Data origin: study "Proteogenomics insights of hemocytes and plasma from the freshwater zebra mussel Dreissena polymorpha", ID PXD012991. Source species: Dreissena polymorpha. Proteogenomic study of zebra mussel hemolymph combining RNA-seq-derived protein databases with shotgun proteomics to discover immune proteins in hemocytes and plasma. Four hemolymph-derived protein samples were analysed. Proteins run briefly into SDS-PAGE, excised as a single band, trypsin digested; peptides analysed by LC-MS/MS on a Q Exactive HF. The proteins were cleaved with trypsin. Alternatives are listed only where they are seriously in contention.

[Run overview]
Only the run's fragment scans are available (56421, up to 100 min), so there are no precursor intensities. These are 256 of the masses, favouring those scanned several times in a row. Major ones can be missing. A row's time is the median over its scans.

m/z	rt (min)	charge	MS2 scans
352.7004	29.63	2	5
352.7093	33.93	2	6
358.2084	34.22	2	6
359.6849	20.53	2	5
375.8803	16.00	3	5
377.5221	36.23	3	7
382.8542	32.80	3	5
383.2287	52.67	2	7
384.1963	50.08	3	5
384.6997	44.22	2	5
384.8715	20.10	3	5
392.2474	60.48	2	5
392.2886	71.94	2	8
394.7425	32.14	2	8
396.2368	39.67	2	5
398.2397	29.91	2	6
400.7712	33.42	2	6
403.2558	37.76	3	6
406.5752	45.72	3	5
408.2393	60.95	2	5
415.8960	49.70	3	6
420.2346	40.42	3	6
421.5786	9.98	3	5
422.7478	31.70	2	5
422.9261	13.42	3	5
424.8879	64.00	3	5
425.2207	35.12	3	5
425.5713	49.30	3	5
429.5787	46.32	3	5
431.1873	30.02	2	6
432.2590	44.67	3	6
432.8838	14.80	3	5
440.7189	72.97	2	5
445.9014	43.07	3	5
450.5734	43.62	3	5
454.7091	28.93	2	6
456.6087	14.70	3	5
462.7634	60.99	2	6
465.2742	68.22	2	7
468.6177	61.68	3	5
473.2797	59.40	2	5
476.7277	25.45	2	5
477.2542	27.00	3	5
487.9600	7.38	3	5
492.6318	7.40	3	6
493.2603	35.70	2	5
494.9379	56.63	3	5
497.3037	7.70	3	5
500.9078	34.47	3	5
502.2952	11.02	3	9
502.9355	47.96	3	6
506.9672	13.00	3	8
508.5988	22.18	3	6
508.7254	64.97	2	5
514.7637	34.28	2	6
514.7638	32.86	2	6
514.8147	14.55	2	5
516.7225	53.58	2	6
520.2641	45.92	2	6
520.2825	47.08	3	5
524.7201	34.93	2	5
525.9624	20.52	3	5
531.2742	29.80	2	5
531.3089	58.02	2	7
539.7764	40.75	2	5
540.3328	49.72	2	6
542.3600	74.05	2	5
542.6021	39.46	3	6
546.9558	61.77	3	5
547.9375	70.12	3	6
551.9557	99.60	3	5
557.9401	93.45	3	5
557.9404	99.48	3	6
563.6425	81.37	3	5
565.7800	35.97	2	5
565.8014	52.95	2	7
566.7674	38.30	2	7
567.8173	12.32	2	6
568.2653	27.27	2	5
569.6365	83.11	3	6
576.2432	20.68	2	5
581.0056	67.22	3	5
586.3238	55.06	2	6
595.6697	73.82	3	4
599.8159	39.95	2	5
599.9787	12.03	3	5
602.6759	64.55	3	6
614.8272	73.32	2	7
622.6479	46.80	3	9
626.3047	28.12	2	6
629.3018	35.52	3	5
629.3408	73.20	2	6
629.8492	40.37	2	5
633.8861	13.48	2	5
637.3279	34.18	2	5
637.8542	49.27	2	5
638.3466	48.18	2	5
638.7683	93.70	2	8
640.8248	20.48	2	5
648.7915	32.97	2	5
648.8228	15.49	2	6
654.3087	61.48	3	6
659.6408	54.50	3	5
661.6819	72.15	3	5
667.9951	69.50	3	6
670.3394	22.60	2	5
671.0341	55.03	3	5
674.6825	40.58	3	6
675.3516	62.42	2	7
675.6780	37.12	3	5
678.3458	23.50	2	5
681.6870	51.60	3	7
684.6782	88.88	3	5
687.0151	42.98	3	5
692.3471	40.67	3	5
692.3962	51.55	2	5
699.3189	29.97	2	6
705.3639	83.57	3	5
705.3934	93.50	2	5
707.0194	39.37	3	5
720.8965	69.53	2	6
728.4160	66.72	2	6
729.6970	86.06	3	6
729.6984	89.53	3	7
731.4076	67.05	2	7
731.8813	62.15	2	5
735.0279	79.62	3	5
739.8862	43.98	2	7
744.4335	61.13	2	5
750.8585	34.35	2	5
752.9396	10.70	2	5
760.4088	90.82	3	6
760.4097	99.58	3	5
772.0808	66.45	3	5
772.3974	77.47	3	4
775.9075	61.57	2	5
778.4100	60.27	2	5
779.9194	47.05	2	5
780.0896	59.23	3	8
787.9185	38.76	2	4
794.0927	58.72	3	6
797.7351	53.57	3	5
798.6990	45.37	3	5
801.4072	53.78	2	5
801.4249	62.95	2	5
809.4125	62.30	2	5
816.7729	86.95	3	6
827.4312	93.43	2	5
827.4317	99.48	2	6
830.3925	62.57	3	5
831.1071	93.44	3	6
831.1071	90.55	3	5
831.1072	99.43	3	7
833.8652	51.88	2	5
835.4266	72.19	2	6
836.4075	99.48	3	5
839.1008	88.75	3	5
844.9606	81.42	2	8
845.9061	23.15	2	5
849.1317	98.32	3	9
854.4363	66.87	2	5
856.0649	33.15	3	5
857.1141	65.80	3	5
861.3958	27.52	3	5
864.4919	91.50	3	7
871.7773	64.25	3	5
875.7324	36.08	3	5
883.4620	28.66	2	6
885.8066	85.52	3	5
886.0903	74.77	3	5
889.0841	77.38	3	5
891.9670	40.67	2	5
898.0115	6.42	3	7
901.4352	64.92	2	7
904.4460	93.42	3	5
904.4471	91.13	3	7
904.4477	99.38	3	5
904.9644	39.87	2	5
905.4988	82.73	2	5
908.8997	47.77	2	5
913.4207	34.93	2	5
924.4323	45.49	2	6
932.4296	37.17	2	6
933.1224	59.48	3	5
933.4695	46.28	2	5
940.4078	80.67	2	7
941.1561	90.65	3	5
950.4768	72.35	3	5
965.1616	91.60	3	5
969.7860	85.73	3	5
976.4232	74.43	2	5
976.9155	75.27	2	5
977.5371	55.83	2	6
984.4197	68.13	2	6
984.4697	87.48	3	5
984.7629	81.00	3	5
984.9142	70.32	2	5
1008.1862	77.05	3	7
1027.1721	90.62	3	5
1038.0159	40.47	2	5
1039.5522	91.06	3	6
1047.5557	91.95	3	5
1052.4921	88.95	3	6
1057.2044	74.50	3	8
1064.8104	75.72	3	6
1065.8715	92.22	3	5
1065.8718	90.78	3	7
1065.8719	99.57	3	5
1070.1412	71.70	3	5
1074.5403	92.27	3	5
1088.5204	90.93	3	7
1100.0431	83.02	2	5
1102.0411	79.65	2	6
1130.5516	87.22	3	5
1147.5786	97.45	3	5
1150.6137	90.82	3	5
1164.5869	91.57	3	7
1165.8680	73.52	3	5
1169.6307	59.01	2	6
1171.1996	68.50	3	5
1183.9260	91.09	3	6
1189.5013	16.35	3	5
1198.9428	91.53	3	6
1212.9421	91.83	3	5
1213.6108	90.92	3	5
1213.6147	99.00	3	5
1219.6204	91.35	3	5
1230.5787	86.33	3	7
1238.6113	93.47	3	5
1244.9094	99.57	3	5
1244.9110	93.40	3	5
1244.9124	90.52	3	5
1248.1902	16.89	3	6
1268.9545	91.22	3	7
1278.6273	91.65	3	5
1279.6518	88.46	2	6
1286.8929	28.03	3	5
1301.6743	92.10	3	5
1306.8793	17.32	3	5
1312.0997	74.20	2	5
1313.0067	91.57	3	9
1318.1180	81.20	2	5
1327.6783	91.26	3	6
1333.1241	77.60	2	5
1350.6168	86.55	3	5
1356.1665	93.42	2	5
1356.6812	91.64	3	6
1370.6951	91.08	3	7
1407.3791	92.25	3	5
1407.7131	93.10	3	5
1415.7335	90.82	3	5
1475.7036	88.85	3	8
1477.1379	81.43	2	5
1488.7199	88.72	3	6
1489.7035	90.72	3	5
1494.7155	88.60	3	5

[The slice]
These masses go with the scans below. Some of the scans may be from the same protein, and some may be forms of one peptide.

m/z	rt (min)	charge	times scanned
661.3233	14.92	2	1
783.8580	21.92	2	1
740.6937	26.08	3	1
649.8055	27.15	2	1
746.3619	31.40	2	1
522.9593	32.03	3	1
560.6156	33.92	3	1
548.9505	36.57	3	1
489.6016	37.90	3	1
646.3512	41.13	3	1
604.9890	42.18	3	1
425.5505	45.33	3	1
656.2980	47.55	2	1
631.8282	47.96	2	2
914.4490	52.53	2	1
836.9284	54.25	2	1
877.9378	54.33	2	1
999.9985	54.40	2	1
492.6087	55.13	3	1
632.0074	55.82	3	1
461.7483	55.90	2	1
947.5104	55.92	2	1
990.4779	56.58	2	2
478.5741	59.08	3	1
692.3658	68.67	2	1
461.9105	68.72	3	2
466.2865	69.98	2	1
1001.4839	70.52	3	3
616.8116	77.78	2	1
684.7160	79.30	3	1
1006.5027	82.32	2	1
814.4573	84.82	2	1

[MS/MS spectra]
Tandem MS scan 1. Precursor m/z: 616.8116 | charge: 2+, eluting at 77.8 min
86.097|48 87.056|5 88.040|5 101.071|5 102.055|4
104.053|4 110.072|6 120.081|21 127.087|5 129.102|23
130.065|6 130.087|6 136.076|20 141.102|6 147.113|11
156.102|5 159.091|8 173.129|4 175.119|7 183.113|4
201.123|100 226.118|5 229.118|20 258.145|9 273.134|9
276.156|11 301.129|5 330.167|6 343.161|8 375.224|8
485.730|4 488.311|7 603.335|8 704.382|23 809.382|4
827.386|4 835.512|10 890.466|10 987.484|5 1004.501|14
Assignment: DINWTDLVEK, firm, 99%
From: non-specific serine/threonine protein kinase (DPMN_097458, A0A9D4LBT6)
Peak assignments: 86.097 -> immonium L/I, 87.056 -> immonium N, 88.040 -> a(1), 102.055 -> immonium E, 129.102 -> y(1)-H2O, 130.087 -> y(1)-NH3, 147.113 -> y(1), 159.091 -> immonium W, 201.123 -> a(2), 229.118 -> b(2), 258.145 -> y(2)-H2O, 273.134 -> internal-NW-CO, 276.156 -> y(2), 301.129 -> internal-NW, 330.167 -> internal-TDL, 343.161 -> b(3), 375.224 -> y(3), 488.311 -> y(4), 603.335 -> y(5), 704.382 -> y(6), 890.466 -> y(7), 987.484 -> y(8)-NH3, 1004.501 -> y(8)

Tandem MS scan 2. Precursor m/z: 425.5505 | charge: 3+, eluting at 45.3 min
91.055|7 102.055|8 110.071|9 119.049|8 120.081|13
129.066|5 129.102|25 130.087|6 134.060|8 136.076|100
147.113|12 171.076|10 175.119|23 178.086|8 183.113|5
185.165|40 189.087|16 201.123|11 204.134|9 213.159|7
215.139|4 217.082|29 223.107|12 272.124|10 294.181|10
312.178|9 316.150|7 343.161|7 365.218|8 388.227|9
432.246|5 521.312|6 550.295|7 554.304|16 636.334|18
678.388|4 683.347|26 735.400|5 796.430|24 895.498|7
Assignment: YSEVLEELHR, firm, 99%
From: Protein-tyrosine-phosphatase (DPMN_054881, A0A9D4CR81)
Peak assignments: 102.055 -> immonium E, 110.071 -> immonium H, 136.076 -> immonium Y, 175.119 -> y(1), 185.165 -> internal-VL-CO, 189.087 -> internal-SE-CO, 213.159 -> internal-VL, 217.082 -> internal-SE, 223.107 -> a(2), 312.178 -> y(2), 316.150 -> internal-SEV, 554.304 -> y(4), 683.347 -> y(5), 796.430 -> y(6), 895.498 -> y(7)

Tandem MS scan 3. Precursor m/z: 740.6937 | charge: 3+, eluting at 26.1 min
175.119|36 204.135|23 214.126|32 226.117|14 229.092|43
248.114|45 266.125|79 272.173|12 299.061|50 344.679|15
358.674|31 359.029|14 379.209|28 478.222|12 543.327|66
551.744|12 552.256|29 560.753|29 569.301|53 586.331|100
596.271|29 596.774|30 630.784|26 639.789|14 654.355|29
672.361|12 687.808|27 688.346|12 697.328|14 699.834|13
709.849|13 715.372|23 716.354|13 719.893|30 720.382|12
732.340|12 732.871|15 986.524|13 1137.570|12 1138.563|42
Assignment: GAHIEAHTSSEASNLEPNK(carb)GK, tentative, 40%; or something else, tentative, 60%
From: Protein-tyrosine-phosphatase (DPMN_054881, A0A9D4CR81), if the peptide is right
Peak assignments: 204.135 -> y(2), 248.114 -> b(3)-H2O, 266.125 -> b(3), 358.674 -> b(7)++, 379.209 -> b(4), 551.744 -> b(11)-H2O++, 560.753 -> b(11)++, 569.301 -> y(5)-NH3, 586.331 -> y(5), 596.271 -> b(12)++, 596.774 -> b(12)++ iso1, 630.784 -> b(13)-H2O++, 639.789 -> b(13)++, 687.808 -> b(14)-H2O++, 715.372 -> y(6), 716.354 -> b(7)

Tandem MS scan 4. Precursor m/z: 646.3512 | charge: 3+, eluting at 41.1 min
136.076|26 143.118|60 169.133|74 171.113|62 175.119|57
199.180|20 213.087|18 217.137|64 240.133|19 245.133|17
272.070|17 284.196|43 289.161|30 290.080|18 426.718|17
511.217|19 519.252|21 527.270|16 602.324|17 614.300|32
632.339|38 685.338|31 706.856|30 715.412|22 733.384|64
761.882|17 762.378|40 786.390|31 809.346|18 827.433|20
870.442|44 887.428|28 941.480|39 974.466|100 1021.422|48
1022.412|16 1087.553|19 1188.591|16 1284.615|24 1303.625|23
Assignment: AVIIQKDEVAHTLTENR, firm, 99%
From: non-specific serine/threonine protein kinase (DPMN_097458, A0A9D4LBT6)
Peak assignments: 143.118 -> a(2), 171.113 -> b(2), 175.119 -> y(1), 284.196 -> b(3), 289.161 -> y(2), 426.718 -> y(7)-H2O++, 519.252 -> y(4), 632.339 -> y(5), 706.856 -> y(12)++, 733.384 -> y(6), 761.882 -> y(13)-H2O++, 762.378 -> y(13)-NH3++, 827.433 -> y(14)++, 870.442 -> y(7), 941.480 -> y(8), 1284.615 -> y(11)
Probable second peptide in the scan: IMEC(cam)VDTISTTASSHQR (3+, m/z 645.97): 245.133 -> b(2), 527.270 -> y(4), 614.300 -> y(5), 685.338 -> y(6), 786.390 -> y(7), 887.428 -> y(8), 974.466 -> y(9), 1087.553 -> y(10), 1188.591 -> y(11), 1303.625 -> y(12)

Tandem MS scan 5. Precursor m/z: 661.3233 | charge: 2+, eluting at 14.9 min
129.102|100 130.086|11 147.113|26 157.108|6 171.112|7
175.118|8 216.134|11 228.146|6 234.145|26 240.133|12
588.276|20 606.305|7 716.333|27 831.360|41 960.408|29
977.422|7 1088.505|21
Assignment: RAPFEDDEKSK, firm, 99%
From: ADP-ribosylation factor-binding protein GGA1 (DPMN_181574, A0A9D4DDT2)
Peak assignments: 129.102 -> y(1)-H2O, 130.086 -> y(1)-NH3, 147.113 -> y(1), 216.134 -> y(2)-H2O, 228.146 -> b(2), 234.145 -> y(2), 588.276 -> b(10)++, 606.305 -> y(5), 716.333 -> b(6), 831.360 -> b(7), 960.408 -> b(8), 1088.505 -> b(9)

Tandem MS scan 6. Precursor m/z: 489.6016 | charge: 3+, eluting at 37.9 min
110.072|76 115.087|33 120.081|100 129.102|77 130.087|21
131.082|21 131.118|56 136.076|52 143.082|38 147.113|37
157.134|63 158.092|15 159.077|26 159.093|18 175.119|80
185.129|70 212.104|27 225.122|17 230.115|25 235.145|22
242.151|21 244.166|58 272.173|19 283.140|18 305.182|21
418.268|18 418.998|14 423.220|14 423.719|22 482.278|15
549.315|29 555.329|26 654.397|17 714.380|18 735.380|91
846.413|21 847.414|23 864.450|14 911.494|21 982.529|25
Assignment: LAAASAAEQVHLSAK, firm, 99%
From: Kinesin-like protein (DPMN_149554, A0A9D4FG70)
Peak assignments: 110.072 -> immonium H, 129.102 -> y(1)-H2O, 130.087 -> y(1)-NH3, 147.113 -> y(1), 157.134 -> a(2), 185.129 -> b(2), 212.104 -> internal-AAS-H2O, 230.115 -> internal-AAS, 305.182 -> y(3), 418.268 -> y(4), 555.329 -> y(5), 654.397 -> y(6), 911.494 -> y(8), 982.529 -> y(9)

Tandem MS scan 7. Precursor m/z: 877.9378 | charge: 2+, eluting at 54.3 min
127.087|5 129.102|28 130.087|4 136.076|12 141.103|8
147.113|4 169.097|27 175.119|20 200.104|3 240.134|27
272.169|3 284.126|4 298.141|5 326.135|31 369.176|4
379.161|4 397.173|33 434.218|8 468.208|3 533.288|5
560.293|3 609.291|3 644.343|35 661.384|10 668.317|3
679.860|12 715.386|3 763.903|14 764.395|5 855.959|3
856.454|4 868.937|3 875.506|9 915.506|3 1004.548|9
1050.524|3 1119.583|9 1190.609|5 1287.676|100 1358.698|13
Assignment: (ac)-GEPAAPADETIKVVC(cam)R, firm, 99%
From: Kinesin-like protein (DPMN_149554, A0A9D4FG70)
Peak assignments: 141.103 -> internal-PA-CO, 169.097 -> internal-PA, 175.119 -> y(1), 240.134 -> internal-PAA, 284.126 -> internal-PAD, 298.141 -> a(3), 326.135 -> b(3), 369.176 -> a(4), 379.161 -> b(4)-H2O, 397.173 -> b(4), 434.218 -> y(3), 468.208 -> b(5), 533.288 -> y(4), 560.293 -> y(9)++, 644.343 -> y(11)++, 661.384 -> y(5), 679.860 -> y(12)++, 715.386 -> y(13)++, 763.903 -> y(14)++, 868.937 -> p-H2O++, 875.506 -> y(7), 1004.548 -> y(8), 1119.583 -> y(9), 1190.609 -> y(10), 1287.676 -> y(11), 1358.698 -> y(12)

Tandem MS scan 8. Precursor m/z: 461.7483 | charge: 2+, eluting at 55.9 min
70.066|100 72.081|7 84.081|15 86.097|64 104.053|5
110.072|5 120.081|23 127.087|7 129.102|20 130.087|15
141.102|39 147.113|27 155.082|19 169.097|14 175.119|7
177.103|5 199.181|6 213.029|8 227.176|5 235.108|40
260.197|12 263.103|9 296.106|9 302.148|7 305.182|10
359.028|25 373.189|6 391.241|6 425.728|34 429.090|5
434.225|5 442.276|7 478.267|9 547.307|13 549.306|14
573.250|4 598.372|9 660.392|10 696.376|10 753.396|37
Assignment: DFILEASK, firm, 99%
From: L-dopachrome isomerase (DPMN_014726, A0A9D4S3R0)
Peak assignments: 84.081 -> immonium K-NH3, 86.097 -> immonium L/I, 120.081 -> immonium F, 129.102 -> y(1)-H2O, 130.087 -> y(1)-NH3, 147.113 -> y(1), 235.108 -> a(2), 263.103 -> b(2), 305.182 -> y(3), 434.225 -> y(4), 547.307 -> y(5), 660.392 -> y(6)

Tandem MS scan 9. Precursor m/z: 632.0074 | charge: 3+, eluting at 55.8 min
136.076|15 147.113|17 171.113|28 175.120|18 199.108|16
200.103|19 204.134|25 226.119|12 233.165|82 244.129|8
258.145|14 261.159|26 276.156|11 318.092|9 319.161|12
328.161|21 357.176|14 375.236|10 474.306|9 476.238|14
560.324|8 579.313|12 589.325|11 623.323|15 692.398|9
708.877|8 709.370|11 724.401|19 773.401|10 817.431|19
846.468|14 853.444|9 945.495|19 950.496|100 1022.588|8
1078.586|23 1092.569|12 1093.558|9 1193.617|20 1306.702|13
Assignment: FIAQQLGK(cm)PESYVTVR, fair, 70%; or something else, speculative, 30%
From: L-dopachrome isomerase (DPMN_014726, A0A9D4S3R0), if the peptide is right
Peak assignments: 136.076 -> immonium Y, 171.113 -> internal-LG, 175.120 -> y(1), 200.103 -> internal-AQ, 233.165 -> a(2), 244.129 -> internal-GK(cm), 261.159 -> b(2), 328.161 -> internal-AQQ, 375.236 -> y(3), 474.306 -> y(4), 708.877 -> y(12)-H2O++, 709.370 -> y(12)-NH3++, 724.401 -> y(6), 773.401 -> y(13)-NH3++, 817.431 -> y(14)++, 853.444 -> y(7), 950.496 -> y(8), 1193.617 -> y(10), 1306.702 -> y(11)

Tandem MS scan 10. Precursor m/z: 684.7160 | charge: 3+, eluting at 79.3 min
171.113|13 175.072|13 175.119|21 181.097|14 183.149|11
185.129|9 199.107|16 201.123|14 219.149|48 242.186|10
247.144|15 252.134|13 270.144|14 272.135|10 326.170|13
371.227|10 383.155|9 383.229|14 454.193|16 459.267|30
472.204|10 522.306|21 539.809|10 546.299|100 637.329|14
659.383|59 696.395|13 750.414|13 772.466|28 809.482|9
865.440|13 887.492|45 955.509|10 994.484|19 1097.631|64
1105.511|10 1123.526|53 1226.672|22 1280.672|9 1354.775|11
Assignment: DSPTAIIKEPIDIISGINR, firm, 99%
From: Succinate--CoA ligase [ADP-forming] subunit beta, mitochondrial (DPMN_137874, A0A9D4G698)
Peak assignments: 171.113 -> internal-GI, 175.072 -> a(2), 175.119 -> y(1), 181.097 -> internal-PT-H2O, 185.129 -> internal-AI, 199.107 -> internal-PT, 201.123 -> internal-IS, 242.186 -> internal-IK, 252.134 -> internal-PTA-H2O, 270.144 -> internal-PTA, 272.135 -> y(2)-NH3, 326.170 -> internal-PID, 371.227 -> internal-IKE, 383.155 -> b(4)-H2O, 383.229 -> internal-PTAI, 454.193 -> b(5)-H2O, 459.267 -> y(4), 472.204 -> b(5), 546.299 -> y(5), 659.383 -> y(6), 772.466 -> y(7), 887.492 -> y(8), 955.509 -> b(9), 1097.631 -> y(10), 1226.672 -> y(11), 1280.672 -> b(12), 1354.775 -> y(12)

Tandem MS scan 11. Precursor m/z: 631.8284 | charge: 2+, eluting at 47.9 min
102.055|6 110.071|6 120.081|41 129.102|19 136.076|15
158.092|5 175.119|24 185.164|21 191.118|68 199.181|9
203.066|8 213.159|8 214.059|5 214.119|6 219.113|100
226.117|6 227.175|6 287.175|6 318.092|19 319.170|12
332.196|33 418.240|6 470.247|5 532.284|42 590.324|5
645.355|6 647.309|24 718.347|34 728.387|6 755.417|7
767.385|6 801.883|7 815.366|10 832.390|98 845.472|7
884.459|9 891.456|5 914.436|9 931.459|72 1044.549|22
Assignment: AFIVNADNVGSR, firm, 99%
From: Large ribosomal subunit protein uL10 (DPMN_072991, A0A9D4HD77)
Peak assignments: 120.081 -> immonium F, 158.092 -> y(1)-NH3, 175.119 -> y(1), 185.164 -> internal-IV-CO, 191.118 -> a(2), 213.159 -> internal-IV, 214.119 -> internal-VN, 219.113 -> b(2), 319.170 -> y(3), 332.196 -> b(3), 418.240 -> y(4), 532.284 -> y(5), 647.309 -> y(6), 718.347 -> y(7), 815.366 -> y(8)-NH3, 832.390 -> y(8), 914.436 -> y(9)-NH3, 931.459 -> y(9), 1044.549 -> y(10)

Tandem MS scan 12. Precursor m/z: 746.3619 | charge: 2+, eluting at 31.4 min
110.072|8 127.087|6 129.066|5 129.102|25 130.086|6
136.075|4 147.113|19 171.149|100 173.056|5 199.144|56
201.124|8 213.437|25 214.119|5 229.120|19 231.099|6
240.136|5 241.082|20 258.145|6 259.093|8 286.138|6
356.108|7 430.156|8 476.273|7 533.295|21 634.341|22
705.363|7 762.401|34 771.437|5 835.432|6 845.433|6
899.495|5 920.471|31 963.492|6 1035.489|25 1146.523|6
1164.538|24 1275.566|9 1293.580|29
Assignment: VVEEDGTGATGSLEK, firm, 99%
From: non-specific serine/threonine protein kinase (DPMN_097458, A0A9D4LBT6)
Peak assignments: 129.066 -> internal-GA, 129.102 -> y(1)-H2O, 130.086 -> y(1)-NH3, 147.113 -> y(1), 171.149 -> a(2), 173.056 -> internal-DG, 199.144 -> b(2), 201.124 -> internal-SL, 229.120 -> internal-VE, 231.099 -> internal-EE-CO, 241.082 -> internal-EE-H2O, 258.145 -> y(2)-H2O, 259.093 -> internal-EE, 476.273 -> y(4), 533.295 -> y(5), 634.341 -> y(6), 762.401 -> y(8), 845.433 -> y(9)-H2O, 920.471 -> y(10), 1035.489 -> y(11), 1146.523 -> y(12)-H2O, 1164.538 -> y(12), 1275.566 -> y(13)-H2O, 1293.580 -> y(13)

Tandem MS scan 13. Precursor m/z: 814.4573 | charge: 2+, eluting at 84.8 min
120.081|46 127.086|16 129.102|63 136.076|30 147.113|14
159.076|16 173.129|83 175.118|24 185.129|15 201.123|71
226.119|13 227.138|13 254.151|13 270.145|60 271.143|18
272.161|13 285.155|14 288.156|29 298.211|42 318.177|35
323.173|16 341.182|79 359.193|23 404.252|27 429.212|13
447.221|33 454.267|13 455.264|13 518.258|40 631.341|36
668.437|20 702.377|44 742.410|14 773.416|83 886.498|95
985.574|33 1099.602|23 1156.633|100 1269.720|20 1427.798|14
Assignment: SLSALGNVIAALAEGNK, firm, 99%
From: Kinesin-like protein (DPMN_149554, A0A9D4FG70)
Peak assignments: 129.102 -> y(1)-H2O, 147.113 -> y(1), 159.076 -> internal-SA, 173.129 -> a(2), 185.129 -> internal-AL, 201.123 -> b(2), 254.151 -> internal-LSA-H2O, 270.145 -> b(3)-H2O, 271.143 -> internal-GNV, 272.161 -> internal-LSA, 285.155 -> internal-LGN, 288.156 -> b(3), 318.177 -> y(3), 341.182 -> b(4)-H2O, 359.193 -> b(4), 429.212 -> y(4)-H2O, 447.221 -> y(4), 454.267 -> b(5)-H2O, 518.258 -> y(5), 631.341 -> y(6), 702.377 -> y(7), 742.410 -> b(8), 773.416 -> y(8), 886.498 -> y(9), 985.574 -> y(10), 1099.602 -> y(11), 1156.633 -> y(12), 1269.720 -> y(13), 1427.798 -> y(15)

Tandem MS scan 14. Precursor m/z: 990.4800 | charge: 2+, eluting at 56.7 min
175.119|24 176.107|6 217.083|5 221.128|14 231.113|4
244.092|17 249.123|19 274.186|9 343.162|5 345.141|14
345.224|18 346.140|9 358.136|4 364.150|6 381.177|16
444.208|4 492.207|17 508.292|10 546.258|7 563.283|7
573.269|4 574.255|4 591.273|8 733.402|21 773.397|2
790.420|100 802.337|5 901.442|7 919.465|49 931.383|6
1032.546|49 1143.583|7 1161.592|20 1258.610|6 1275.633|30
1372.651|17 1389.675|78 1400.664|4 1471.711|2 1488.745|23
Assignment: FTDQVNNELEGPQYAVR, firm, 99%
From: ADP-ribosylation factor-binding protein GGA1 (DPMN_181574, A0A9D4DDT2)
Peak assignments: 175.119 -> y(1), 217.083 -> internal-TD, 221.128 -> a(2), 231.113 -> b(2)-H2O, 244.092 -> internal-DQ, 249.123 -> b(2), 274.186 -> y(2), 343.162 -> internal-DQV, 345.141 -> internal-TDQ, 345.224 -> y(3), 346.140 -> b(3)-H2O, 358.136 -> internal-NNE, 364.150 -> b(3), 444.208 -> internal-TDQV, 492.207 -> b(4), 508.292 -> y(4), 563.283 -> a(5), 573.269 -> b(5)-H2O, 574.255 -> b(5)-NH3, 591.273 -> b(5), 733.402 -> y(6), 773.397 -> y(7)-NH3, 790.420 -> y(7), 802.337 -> b(7)-NH3, 901.442 -> y(8)-H2O, 919.465 -> y(8), 931.383 -> b(8)-NH3, 1032.546 -> y(9), 1143.583 -> y(10)-H2O, 1161.592 -> y(10), 1258.610 -> y(11)-NH3, 1275.633 -> y(11), 1372.651 -> y(12)-NH3, 1389.675 -> y(12), 1471.711 -> y(13)-NH3, 1488.745 -> y(13)

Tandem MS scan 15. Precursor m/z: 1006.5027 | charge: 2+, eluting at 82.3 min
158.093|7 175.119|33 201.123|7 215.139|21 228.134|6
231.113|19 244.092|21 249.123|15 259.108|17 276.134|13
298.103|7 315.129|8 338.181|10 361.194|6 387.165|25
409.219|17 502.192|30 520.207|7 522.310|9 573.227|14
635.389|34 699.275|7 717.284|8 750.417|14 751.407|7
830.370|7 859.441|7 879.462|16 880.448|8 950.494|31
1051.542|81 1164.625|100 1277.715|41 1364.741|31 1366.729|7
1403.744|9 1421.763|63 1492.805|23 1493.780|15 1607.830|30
Assignment: EFQDAGSIITAEDLLAYR, firm, 99%
From: Uncharacterized protein (DPMN_075818, A0A9D3YHJ1)
Peak assignments: 158.093 -> y(1)-NH3, 175.119 -> y(1), 201.123 -> internal-SI, 215.139 -> internal-IT, 244.092 -> internal-QD, 249.123 -> a(2), 259.108 -> b(2)-H2O, 276.134 -> internal-FQ, 315.129 -> internal-QDA, 338.181 -> y(2), 387.165 -> b(3)-H2O, 409.219 -> y(3), 502.192 -> b(4)-H2O, 520.207 -> b(4), 522.310 -> y(4), 573.227 -> b(5)-H2O, 635.389 -> y(5), 717.284 -> b(7)-H2O, 750.417 -> y(6), 830.370 -> b(8)-H2O, 859.441 -> y(16)-H2O++, 879.462 -> y(7), 950.494 -> y(8), 1051.542 -> y(9), 1164.625 -> y(10), 1277.715 -> y(11), 1364.741 -> y(12), 1403.744 -> y(13)-H2O, 1421.763 -> y(13), 1492.805 -> y(14), 1607.830 -> y(15)

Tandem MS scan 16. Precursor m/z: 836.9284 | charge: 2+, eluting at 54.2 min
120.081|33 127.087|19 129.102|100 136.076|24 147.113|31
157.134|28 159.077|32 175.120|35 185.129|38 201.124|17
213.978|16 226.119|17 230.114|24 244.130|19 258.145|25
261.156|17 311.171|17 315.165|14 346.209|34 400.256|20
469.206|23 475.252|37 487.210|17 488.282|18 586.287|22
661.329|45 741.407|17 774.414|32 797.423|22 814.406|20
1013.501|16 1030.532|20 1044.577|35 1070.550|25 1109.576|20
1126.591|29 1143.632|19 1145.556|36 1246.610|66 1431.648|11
Assignment: TGAEGAVLDEAK(carb)NINK, fair, 75%; or something else, speculative, 25%
From: Kinesin-like protein (DPMN_149554, A0A9D4FG70), if the peptide is right
Peak assignments: 129.102 -> y(1)-H2O, 147.113 -> y(1), 159.077 -> b(2), 230.114 -> b(3), 244.130 -> y(2)-NH3, 261.156 -> y(2), 469.206 -> b(6)-H2O, 487.210 -> b(6), 488.282 -> y(4), 586.287 -> b(7), 814.406 -> b(9), 1070.550 -> y(9)-NH3

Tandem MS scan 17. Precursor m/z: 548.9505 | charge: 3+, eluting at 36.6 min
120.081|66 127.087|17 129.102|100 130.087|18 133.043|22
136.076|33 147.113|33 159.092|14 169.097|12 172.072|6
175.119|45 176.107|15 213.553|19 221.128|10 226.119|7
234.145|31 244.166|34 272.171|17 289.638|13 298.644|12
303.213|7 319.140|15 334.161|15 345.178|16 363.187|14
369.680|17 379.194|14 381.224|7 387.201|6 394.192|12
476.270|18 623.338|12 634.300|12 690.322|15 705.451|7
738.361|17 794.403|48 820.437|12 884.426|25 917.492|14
Assignment: NKEHSAAIGNFLESK, firm, 99%
From: L-dopachrome isomerase (DPMN_014726, A0A9D4S3R0)
Peak assignments: 120.081 -> immonium F, 129.102 -> y(1)-H2O, 130.087 -> y(1)-NH3, 147.113 -> y(1), 172.072 -> internal-GN, 226.119 -> b(2)-NH3, 234.145 -> y(2), 289.638 -> b(5)-H2O++, 298.644 -> b(5)++, 319.140 -> internal-GNF, 334.161 -> b(6)++, 345.178 -> y(3)-H2O, 363.187 -> y(3), 369.680 -> b(7)++, 476.270 -> y(4), 623.338 -> y(5), 794.403 -> y(7)

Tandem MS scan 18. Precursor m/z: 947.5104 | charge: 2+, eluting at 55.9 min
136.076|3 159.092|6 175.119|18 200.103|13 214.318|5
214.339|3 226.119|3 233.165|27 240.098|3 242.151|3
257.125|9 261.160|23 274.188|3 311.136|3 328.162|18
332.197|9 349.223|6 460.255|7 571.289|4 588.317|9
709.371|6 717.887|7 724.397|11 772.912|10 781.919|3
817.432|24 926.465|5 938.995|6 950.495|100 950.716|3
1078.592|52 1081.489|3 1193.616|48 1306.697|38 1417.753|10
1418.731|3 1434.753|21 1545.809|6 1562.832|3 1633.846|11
Assignment: FIAQQLGK(cm)PESYVTVR, fair, 65%; or something else, speculative, 35%
From: L-dopachrome isomerase (DPMN_014726, A0A9D4S3R0), if the peptide is right
Peak assignments: 136.076 -> immonium Y, 175.119 -> y(1), 200.103 -> internal-AQ, 233.165 -> a(2), 242.151 -> internal-QL, 257.125 -> internal-QQ, 261.160 -> b(2), 274.188 -> y(2), 328.162 -> internal-AQQ, 332.197 -> b(3), 460.255 -> b(4), 571.289 -> b(5)-NH3, 588.317 -> b(5), 709.371 -> y(12)-NH3++, 717.887 -> y(12)++, 724.397 -> y(6), 772.912 -> y(13)-H2O++, 781.919 -> y(13)++, 817.432 -> y(14)++, 938.995 -> p-NH3++, 950.495 -> y(8), 1193.616 -> y(10), 1306.697 -> y(11), 1434.753 -> y(12), 1545.809 -> y(13)-NH3, 1562.832 -> y(13), 1633.846 -> y(14)

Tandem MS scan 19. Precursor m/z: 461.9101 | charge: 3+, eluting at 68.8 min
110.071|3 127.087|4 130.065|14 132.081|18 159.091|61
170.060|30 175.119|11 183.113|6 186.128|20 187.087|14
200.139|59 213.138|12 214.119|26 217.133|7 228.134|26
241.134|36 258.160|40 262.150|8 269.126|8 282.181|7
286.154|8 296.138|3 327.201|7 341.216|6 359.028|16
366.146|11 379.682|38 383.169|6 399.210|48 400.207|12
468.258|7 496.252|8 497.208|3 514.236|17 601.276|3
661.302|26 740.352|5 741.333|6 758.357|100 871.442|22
Assignment: WVNILPFDHSR, firm, 99%
From: Protein-tyrosine-phosphatase (DPMN_054881, A0A9D4CR81)
Peak assignments: 110.071 -> immonium H, 159.091 -> immonium W, 175.119 -> y(1), 200.139 -> internal-NI-CO, 214.119 -> internal-VN, 228.134 -> internal-NI, 258.160 -> a(2), 262.150 -> y(2), 286.154 -> b(2), 327.201 -> internal-VNI, 341.216 -> internal-NIL, 379.682 -> y(6)++, 383.169 -> b(3)-NH3, 399.210 -> y(3), 496.252 -> b(4)-NH3, 497.208 -> y(4)-NH3, 514.236 -> y(4), 661.302 -> y(5), 740.352 -> y(6)-H2O, 741.333 -> y(6)-NH3, 758.357 -> y(6), 871.442 -> y(7)

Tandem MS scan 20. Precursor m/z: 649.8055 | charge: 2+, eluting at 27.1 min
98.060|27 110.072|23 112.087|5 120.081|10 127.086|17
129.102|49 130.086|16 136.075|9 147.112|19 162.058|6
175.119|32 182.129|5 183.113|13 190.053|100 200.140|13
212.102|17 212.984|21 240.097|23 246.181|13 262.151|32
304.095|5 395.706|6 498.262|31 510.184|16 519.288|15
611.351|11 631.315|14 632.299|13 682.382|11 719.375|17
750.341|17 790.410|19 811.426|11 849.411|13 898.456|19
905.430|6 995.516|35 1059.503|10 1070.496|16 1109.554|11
Assignment: (ac)-M(ox)NPSEAHEVVK, firm, 99%
From: non-specific serine/threonine protein kinase (DPMN_097458, A0A9D4LBT6)
Peak assignments: 110.072 -> immonium H, 129.102 -> y(1)-H2O, 130.086 -> y(1)-NH3, 147.112 -> y(1), 162.058 -> a(1), 190.053 -> b(1), 212.102 -> internal-NP, 240.097 -> b(2)-CH4SO, 246.181 -> y(2), 304.095 -> b(2), 498.262 -> y(9)++, 611.351 -> y(5), 682.382 -> y(6), 811.426 -> y(7), 898.456 -> y(8), 995.516 -> y(9), 1109.554 -> y(10)

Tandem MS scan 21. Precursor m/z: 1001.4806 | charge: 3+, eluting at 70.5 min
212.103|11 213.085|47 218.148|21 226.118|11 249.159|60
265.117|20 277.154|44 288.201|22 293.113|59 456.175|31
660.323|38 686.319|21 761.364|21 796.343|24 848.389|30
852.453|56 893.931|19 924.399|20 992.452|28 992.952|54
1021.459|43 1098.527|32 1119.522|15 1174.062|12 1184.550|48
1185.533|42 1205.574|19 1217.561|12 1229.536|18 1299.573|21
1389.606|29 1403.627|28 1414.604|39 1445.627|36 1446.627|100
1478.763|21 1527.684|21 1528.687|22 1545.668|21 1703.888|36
Assignment: IYAEDPNNSFM(ox)PGAGPLLHLSTPETDAK picked at isotope +1, good, 85%; or something else, speculative, 15%
From: Methylcrotonoyl-CoA carboxylase subunit alpha, mitochondrial (DPMN_100243, A0A9D4LFF0)
Peak assignments: 218.148 -> y(2), 226.118 -> internal-PGA, 249.159 -> a(2), 277.154 -> b(2), 660.323 -> y(6), 761.364 -> y(7), 848.389 -> y(8), 852.453 -> y(17)++, 1098.527 -> y(10), 1205.574 -> y(23)++, 1478.763 -> y(14), 1703.888 -> y(17)

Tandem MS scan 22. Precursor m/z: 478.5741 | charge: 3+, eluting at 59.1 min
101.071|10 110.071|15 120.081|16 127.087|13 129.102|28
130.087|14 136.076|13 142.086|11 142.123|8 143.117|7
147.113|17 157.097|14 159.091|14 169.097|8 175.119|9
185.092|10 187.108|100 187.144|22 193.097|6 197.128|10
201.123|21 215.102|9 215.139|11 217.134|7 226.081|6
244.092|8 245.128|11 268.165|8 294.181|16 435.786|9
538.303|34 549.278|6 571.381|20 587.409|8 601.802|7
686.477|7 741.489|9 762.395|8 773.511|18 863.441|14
Assignment: DVQDITSHPFFK, firm, 99%
From: non-specific serine/threonine protein kinase (DPMN_097458, A0A9D4LBT6)
Peak assignments: 101.071 -> immonium Q, 110.071 -> immonium H, 120.081 -> immonium F, 129.102 -> y(1)-H2O, 130.087 -> y(1)-NH3, 147.113 -> y(1), 187.108 -> a(2), 187.144 -> internal-IT-CO, 197.128 -> internal-IT-H2O, 215.102 -> b(2), 215.139 -> internal-IT, 217.134 -> internal-PF-CO, 244.092 -> internal-QD, 245.128 -> internal-PF, 294.181 -> y(2), 538.303 -> y(4), 601.802 -> y(10)-NH3++, 762.395 -> y(6), 863.441 -> y(7)

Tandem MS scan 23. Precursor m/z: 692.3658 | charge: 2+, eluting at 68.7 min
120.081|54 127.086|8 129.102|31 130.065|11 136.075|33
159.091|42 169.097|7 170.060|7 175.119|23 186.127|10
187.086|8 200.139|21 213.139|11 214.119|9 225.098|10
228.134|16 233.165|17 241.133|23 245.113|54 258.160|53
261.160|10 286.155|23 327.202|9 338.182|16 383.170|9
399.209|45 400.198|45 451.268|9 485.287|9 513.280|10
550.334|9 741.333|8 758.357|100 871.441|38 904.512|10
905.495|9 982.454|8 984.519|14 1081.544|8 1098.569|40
The same neutral mass as scan 19, at another charge and at about the same time. Recurring here: scan 19's b(2), y(1), y(3), y(6) and y(7).
Assignment: WVNILPFDHSR, firm, 99%
From: Protein-tyrosine-phosphatase (DPMN_054881, A0A9D4CR81)
Peak assignments: 120.081 -> immonium F, 159.091 -> immonium W, 175.119 -> y(1), 200.139 -> internal-NI-CO, 214.119 -> internal-VN, 225.098 -> internal-HS, 228.134 -> internal-NI, 258.160 -> a(2), 286.155 -> b(2), 327.202 -> internal-VNI, 383.170 -> b(3)-NH3, 399.209 -> y(3), 400.198 -> b(3), 485.287 -> a(4), 513.280 -> b(4), 741.333 -> y(6)-NH3, 758.357 -> y(6), 871.441 -> y(7), 984.519 -> y(8), 1081.544 -> y(9)-NH3, 1098.569 -> y(9)

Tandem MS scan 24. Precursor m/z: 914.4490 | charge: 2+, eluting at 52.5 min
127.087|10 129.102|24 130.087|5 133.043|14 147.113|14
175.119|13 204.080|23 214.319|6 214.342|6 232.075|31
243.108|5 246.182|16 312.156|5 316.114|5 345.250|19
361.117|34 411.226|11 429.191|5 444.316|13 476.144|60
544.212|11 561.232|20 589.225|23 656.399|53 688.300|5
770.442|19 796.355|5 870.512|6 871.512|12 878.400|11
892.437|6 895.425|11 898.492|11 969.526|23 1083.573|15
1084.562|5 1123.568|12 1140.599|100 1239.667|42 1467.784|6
Assignment: C(cam)AEDLVGNAQNPDVVVK, firm, 99%
From: Succinate--CoA ligase [ADP-forming] subunit beta, mitochondrial (DPMN_137874, A0A9D4G698)
Peak assignments: 129.102 -> y(1)-H2O, 130.087 -> y(1)-NH3, 133.043 -> a(1), 147.113 -> y(1), 204.080 -> a(2), 232.075 -> b(2), 243.108 -> internal-QN, 246.182 -> y(2), 312.156 -> internal-PDV, 316.114 -> internal-AED, 345.250 -> y(3), 361.117 -> b(3), 411.226 -> internal-PDVV, 444.316 -> y(4), 476.144 -> b(4), 561.232 -> a(5), 589.225 -> b(5), 656.399 -> y(6), 688.300 -> b(6), 770.442 -> y(7), 898.492 -> y(8), 969.526 -> y(9), 1083.573 -> y(10), 1123.568 -> y(11)-NH3, 1140.599 -> y(11), 1239.667 -> y(12), 1467.784 -> y(14)

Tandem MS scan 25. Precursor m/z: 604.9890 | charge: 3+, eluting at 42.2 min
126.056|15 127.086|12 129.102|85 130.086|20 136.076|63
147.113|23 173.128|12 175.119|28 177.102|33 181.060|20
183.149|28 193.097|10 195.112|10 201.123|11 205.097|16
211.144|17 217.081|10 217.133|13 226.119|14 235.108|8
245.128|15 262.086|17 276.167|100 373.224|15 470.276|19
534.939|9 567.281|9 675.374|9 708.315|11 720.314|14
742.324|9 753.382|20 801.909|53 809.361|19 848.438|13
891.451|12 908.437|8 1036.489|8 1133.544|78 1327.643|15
Assignment: IPPPFKPQVTSETDTR, firm, 99%
From: non-specific serine/threonine protein kinase (DPMN_097458, A0A9D4LBT6)
Peak assignments: 173.128 -> internal-VT-CO, 175.119 -> y(1), 183.149 -> a(2), 195.112 -> internal-PP, 201.123 -> internal-VT, 211.144 -> b(2), 217.081 -> internal-SE, 217.133 -> internal-PF-CO, 226.119 -> internal-PQ, 245.128 -> internal-PF, 276.167 -> y(2), 373.224 -> internal-PFK, 470.276 -> internal-PPFK, 534.939 -> y(14)+++, 708.315 -> y(6), 753.382 -> y(13)++, 801.909 -> y(14)++, 809.361 -> y(7), 908.437 -> y(8), 1036.489 -> y(9), 1133.544 -> y(10)

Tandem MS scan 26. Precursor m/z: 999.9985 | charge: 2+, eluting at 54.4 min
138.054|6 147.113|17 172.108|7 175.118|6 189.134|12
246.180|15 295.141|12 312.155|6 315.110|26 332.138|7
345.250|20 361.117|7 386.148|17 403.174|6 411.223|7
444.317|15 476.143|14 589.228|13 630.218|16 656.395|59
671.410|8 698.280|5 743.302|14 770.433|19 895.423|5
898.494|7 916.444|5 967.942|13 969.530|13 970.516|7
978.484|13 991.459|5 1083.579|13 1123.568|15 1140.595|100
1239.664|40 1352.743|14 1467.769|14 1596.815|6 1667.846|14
Assignment: K(carb)C(cam)AEDLVGNAQNPDVVVK, tentative, 45%; or (carb)-KC(cam)AEDLVGNAQNPDVVVK, tentative, 45%
Positional isomers that this scan does not fully resolve.
From: Succinate--CoA ligase [ADP-forming] subunit beta, mitochondrial (DPMN_137874, A0A9D4G698)
Peak assignments, taking the likeliest candidate: 147.113 -> y(1), 246.180 -> y(2), 312.155 -> internal-PDV, 315.110 -> b(2)-NH3, 332.138 -> b(2), 345.250 -> y(3), 361.117 -> internal-C(cam)AE, 386.148 -> b(3)-NH3, 403.174 -> b(3), 411.223 -> internal-PDVV, 444.317 -> y(4), 476.143 -> internal-C(cam)AED, 630.218 -> b(5)-NH3, 656.395 -> y(6), 743.302 -> b(6)-NH3, 770.433 -> y(7), 898.494 -> y(8), 969.530 -> y(9), 1083.579 -> y(10), 1123.568 -> y(11)-NH3, 1140.595 -> y(11), 1239.664 -> y(12), 1352.743 -> y(13), 1467.769 -> y(14), 1596.815 -> y(15), 1667.846 -> y(16)

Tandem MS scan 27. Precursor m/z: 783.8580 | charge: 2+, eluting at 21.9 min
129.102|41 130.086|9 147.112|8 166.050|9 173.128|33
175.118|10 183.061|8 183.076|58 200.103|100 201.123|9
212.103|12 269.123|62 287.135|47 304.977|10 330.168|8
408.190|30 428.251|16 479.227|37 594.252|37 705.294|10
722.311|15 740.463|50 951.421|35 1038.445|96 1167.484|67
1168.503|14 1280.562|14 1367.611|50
Assignment: AQSLESTQQDAC(cam)TK, firm, 99%
From: Kinesin-like protein (DPMN_149554, A0A9D4FG70)
Peak assignments: 129.102 -> y(1)-H2O, 130.086 -> y(1)-NH3, 147.112 -> y(1), 173.128 -> internal-SL-CO, 183.076 -> b(2)-NH3, 200.103 -> b(2), 201.123 -> internal-SL, 269.123 -> b(3)-H2O, 287.135 -> b(3), 408.190 -> y(3), 479.227 -> y(4), 594.252 -> y(5), 705.294 -> y(6)-NH3, 722.311 -> y(6), 951.421 -> y(8), 1038.445 -> y(9), 1167.484 -> y(10), 1280.562 -> y(11), 1367.611 -> y(12)

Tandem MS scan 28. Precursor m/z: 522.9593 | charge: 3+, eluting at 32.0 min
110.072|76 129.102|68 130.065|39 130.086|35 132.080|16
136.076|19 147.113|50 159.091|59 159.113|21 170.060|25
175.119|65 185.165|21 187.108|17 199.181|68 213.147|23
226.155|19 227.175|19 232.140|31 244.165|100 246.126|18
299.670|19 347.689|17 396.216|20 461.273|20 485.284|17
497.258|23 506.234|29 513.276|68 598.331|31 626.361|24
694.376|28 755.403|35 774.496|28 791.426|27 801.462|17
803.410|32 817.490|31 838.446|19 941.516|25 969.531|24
Assignment: RINELETIHTNVK, firm, 99%
From: ADP-ribosylation factor-binding protein GGA1 (DPMN_181574, A0A9D4DDT2)
Peak assignments: 110.072 -> immonium H, 129.102 -> y(1)-H2O, 130.086 -> y(1)-NH3, 147.113 -> y(1), 299.670 -> y(5)++, 461.273 -> y(4), 485.284 -> a(4), 513.276 -> b(4), 598.331 -> y(5), 626.361 -> b(5), 694.376 -> y(6)-NH3, 755.403 -> b(6), 838.446 -> b(7)-H2O, 941.516 -> y(8), 969.531 -> b(8)

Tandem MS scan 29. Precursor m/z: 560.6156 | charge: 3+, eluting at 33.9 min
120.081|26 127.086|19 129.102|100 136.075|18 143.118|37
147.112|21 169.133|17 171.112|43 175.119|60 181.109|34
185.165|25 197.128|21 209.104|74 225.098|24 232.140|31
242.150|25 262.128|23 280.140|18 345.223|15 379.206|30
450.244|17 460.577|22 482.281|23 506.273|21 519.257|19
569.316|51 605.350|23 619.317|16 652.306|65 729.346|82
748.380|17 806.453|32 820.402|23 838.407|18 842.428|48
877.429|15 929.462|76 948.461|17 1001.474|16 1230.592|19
Assignment: HAAVASDVSLC(cam)SHIGR, firm, 99%
From: Uncharacterized protein (DPMN_075818, A0A9D3YHJ1)
Peak assignments: 143.118 -> internal-AV-CO, 171.112 -> internal-AV, 175.119 -> y(1), 181.109 -> a(2), 209.104 -> b(2), 225.098 -> internal-SH, 232.140 -> y(2), 242.150 -> internal-AAV, 262.128 -> b(3)-H2O, 280.140 -> b(3), 345.223 -> y(3), 379.206 -> b(4), 450.244 -> b(5), 482.281 -> y(4), 569.316 -> y(5), 652.306 -> b(7), 729.346 -> y(6), 820.402 -> b(9)-H2O, 838.407 -> b(9), 842.428 -> y(7), 929.462 -> y(8), 1230.592 -> y(11)

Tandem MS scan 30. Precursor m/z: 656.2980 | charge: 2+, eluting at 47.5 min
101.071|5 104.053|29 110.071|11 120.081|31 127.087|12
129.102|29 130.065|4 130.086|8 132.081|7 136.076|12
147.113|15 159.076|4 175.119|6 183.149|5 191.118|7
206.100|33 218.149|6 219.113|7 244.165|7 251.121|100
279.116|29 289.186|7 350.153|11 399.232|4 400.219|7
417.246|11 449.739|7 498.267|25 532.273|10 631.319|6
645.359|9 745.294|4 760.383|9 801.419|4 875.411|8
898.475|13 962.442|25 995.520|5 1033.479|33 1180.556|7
Assignment: MFASDDLDQAAK, firm, 99%
From: Succinate--CoA ligase [ADP-forming] subunit beta, mitochondrial (DPMN_137874, A0A9D4G698)
Peak assignments: 101.071 -> immonium Q, 104.053 -> immonium M, 120.081 -> immonium F, 129.102 -> y(1)-H2O, 130.086 -> y(1)-NH3, 147.113 -> y(1), 159.076 -> internal-AS, 191.118 -> internal-FA-CO, 218.149 -> y(2), 219.113 -> internal-FA, 251.121 -> a(2), 279.116 -> b(2), 289.186 -> y(3), 350.153 -> b(3), 399.232 -> y(4)-H2O, 400.219 -> y(4)-NH3, 417.246 -> y(4), 532.273 -> y(5), 645.359 -> y(6), 760.383 -> y(7), 875.411 -> y(8), 962.442 -> y(9), 1033.479 -> y(10), 1180.556 -> y(11)

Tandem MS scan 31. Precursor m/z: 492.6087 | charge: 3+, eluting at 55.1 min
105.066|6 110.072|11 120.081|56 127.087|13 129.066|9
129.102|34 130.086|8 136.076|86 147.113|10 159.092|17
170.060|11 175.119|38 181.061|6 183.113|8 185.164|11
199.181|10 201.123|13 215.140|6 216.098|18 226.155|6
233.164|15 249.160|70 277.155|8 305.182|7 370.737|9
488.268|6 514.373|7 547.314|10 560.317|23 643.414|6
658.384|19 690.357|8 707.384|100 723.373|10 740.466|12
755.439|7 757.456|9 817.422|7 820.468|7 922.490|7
Against scan 8, the neutral mass is about 553.32 Da heavier. Recurring here: scan 8's y(1), y(3) and y(5).
Assignment: SQIPKDFILEASK, fair, 80%; or something else, speculative, 20%
From: L-dopachrome isomerase (DPMN_014726, A0A9D4S3R0), if the peptide is right
Peak assignments: 120.081 -> immonium F, 129.102 -> y(1)-H2O, 130.086 -> y(1)-NH3, 147.113 -> y(1), 216.098 -> b(2), 305.182 -> y(3), 547.314 -> y(5), 922.490 -> y(8)

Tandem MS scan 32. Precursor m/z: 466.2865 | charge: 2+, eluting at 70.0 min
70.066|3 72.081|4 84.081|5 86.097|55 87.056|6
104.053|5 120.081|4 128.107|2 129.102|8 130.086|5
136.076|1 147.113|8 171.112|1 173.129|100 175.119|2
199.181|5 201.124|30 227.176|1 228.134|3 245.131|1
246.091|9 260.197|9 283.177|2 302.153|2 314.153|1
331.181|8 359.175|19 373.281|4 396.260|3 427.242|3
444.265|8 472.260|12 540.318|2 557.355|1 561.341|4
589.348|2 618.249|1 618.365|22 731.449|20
Assignment: SLLGGMLIK, firm, 99%
From: non-specific serine/threonine protein kinase (DPMN_097458, A0A9D4LBT6)
Peak assignments: 84.081 -> immonium K-NH3, 86.097 -> immonium L/I, 104.053 -> immonium M, 129.102 -> y(1)-H2O, 130.086 -> y(1)-NH3, 147.113 -> y(1), 171.112 -> internal-LG, 173.129 -> a(2), 199.181 -> internal-LL-CO, 201.124 -> b(2), 227.176 -> internal-LL, 228.134 -> internal-LGG, 245.131 -> internal-ML, 246.091 -> internal-GGM, 260.197 -> y(2), 302.153 -> internal-GML, 359.175 -> internal-LGGM, 373.281 -> y(3), 561.341 -> y(5), 618.365 -> y(6), 731.449 -> y(7)

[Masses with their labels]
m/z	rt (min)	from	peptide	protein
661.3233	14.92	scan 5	RAPFEDDEKSK	ADP-ribosylation factor-binding protein GGA1 (A0A9D4DDT2)
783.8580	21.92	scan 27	AQSLESTQQDAC(cam)TK	Kinesin-like protein (A0A9D4FG70)
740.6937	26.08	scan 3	GAHIEAHTSSEASNLEPNK(carb)GK (only a guess)	Protein-tyrosine-phosphatase (A0A9D4CR81), if the peptide is right
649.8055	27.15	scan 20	(ac)-M(ox)NPSEAHEVVK	non-specific serine/threonine protein kinase (A0A9D4LBT6)
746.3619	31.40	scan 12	VVEEDGTGATGSLEK	non-specific serine/threonine protein kinase (A0A9D4LBT6)
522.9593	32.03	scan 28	RINELETIHTNVK	ADP-ribosylation factor-binding protein GGA1 (A0A9D4DDT2)
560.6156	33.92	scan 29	HAAVASDVSLC(cam)SHIGR	Uncharacterized protein (A0A9D3YHJ1)
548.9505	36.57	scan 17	NKEHSAAIGNFLESK	L-dopachrome isomerase (A0A9D4S3R0)
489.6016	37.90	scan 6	LAAASAAEQVHLSAK	Kinesin-like protein (A0A9D4FG70)
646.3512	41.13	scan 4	AVIIQKDEVAHTLTENR	non-specific serine/threonine protein kinase (A0A9D4LBT6)
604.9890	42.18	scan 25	IPPPFKPQVTSETDTR	non-specific serine/threonine protein kinase (A0A9D4LBT6)
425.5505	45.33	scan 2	YSEVLEELHR	Protein-tyrosine-phosphatase (A0A9D4CR81)
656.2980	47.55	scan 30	MFASDDLDQAAK	Succinate--CoA ligase [ADP-forming] subunit beta, mitochondrial (A0A9D4G698)
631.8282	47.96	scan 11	AFIVNADNVGSR	Large ribosomal subunit protein uL10 (A0A9D4HD77)
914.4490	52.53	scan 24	C(cam)AEDLVGNAQNPDVVVK	Succinate--CoA ligase [ADP-forming] subunit beta, mitochondrial (A0A9D4G698)
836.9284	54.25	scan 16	TGAEGAVLDEAK(carb)NINK (uncertain)	Kinesin-like protein (A0A9D4FG70), if the peptide is right
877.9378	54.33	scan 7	(ac)-GEPAAPADETIKVVC(cam)R	Kinesin-like protein (A0A9D4FG70)
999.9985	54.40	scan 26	K(carb)C(cam)AEDLVGNAQNPDVVVK (site uncertain)	Succinate--CoA ligase [ADP-forming] subunit beta, mitochondrial (A0A9D4G698)
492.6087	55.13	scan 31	SQIPKDFILEASK (uncertain)	L-dopachrome isomerase (A0A9D4S3R0), if the peptide is right
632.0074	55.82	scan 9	FIAQQLGK(cm)PESYVTVR (uncertain)	L-dopachrome isomerase (A0A9D4S3R0), if the peptide is right
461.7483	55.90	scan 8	DFILEASK	L-dopachrome isomerase (A0A9D4S3R0)
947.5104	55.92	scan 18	FIAQQLGK(cm)PESYVTVR (uncertain)	L-dopachrome isomerase (A0A9D4S3R0), if the peptide is right
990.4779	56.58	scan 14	FTDQVNNELEGPQYAVR	ADP-ribosylation factor-binding protein GGA1 (A0A9D4DDT2)
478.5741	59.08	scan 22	DVQDITSHPFFK	non-specific serine/threonine protein kinase (A0A9D4LBT6)
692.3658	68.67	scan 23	WVNILPFDHSR	Protein-tyrosine-phosphatase (A0A9D4CR81)
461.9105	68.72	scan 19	WVNILPFDHSR	Protein-tyrosine-phosphatase (A0A9D4CR81)
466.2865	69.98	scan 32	SLLGGMLIK	non-specific serine/threonine protein kinase (A0A9D4LBT6)
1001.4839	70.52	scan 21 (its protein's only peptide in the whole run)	IYAEDPNNSFM(ox)PGAGPLLHLSTPETDAK picked at isotope +1	Methylcrotonoyl-CoA carboxylase subunit alpha, mitochondrial (A0A9D4LFF0) (rests on one peptide)
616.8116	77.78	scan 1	DINWTDLVEK	non-specific serine/threonine protein kinase (A0A9D4LBT6)
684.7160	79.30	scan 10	DSPTAIIKEPIDIISGINR	Succinate--CoA ligase [ADP-forming] subunit beta, mitochondrial (A0A9D4G698)
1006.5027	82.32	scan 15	EFQDAGSIITAEDLLAYR	Uncharacterized protein (A0A9D3YHJ1)
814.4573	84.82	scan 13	SLSALGNVIAALAEGNK	Kinesin-like protein (A0A9D4FG70)

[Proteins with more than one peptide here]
- Scans 1, 4, 12, 20, 22, 25 and 32: 7 peptides of non-specific serine/threonine protein kinase (DPMN_097458, A0A9D4LBT6). These scans cover residues 1-11, 113-127, 171-187, 364-372, 384-405 and 407-422 of its 486 residues.
- Scans 2, 19 and 23: 2 peptides of Protein-tyrosine-phosphatase (DPMN_054881, A0A9D4CR81). These scans cover residues 923-932 and 972-982 of its 1093 residues. Scan 3 may belong here too.
- Scans 5, 14 and 28: 3 peptides of ADP-ribosylation factor-binding protein GGA1 (DPMN_181574, A0A9D4DDT2). These scans cover residues 33-49, 161-171 and 209-221 of its 684 residues.
- Scans 6, 7, 13 and 27: 4 peptides of Kinesin-like protein (DPMN_149554, A0A9D4FG70). These scans cover residues 2-17, 269-285, 623-636 and 686-700 of its 970 residues. Scan 16 may belong here too.
- Scans 8 and 17: 2 peptides of L-dopachrome isomerase (DPMN_014726, A0A9D4S3R0). These scans cover residues 18-25 and 72-86 of its 114 residues. Scans 9, 18 and 31 may belong here too.
- Scans 10, 24, 26 and 30: 4 peptides of Succinate--CoA ligase [ADP-forming] subunit beta, mitochondrial (DPMN_137874, A0A9D4G698). These scans cover residues 66-83, 183-201 and 413-424 of its 449 residues.
- Scans 15 and 29: 2 peptides of Uncharacterized protein (DPMN_075818, A0A9D3YHJ1). These scans cover residues 89-104 and 300-317 of its 630 residues.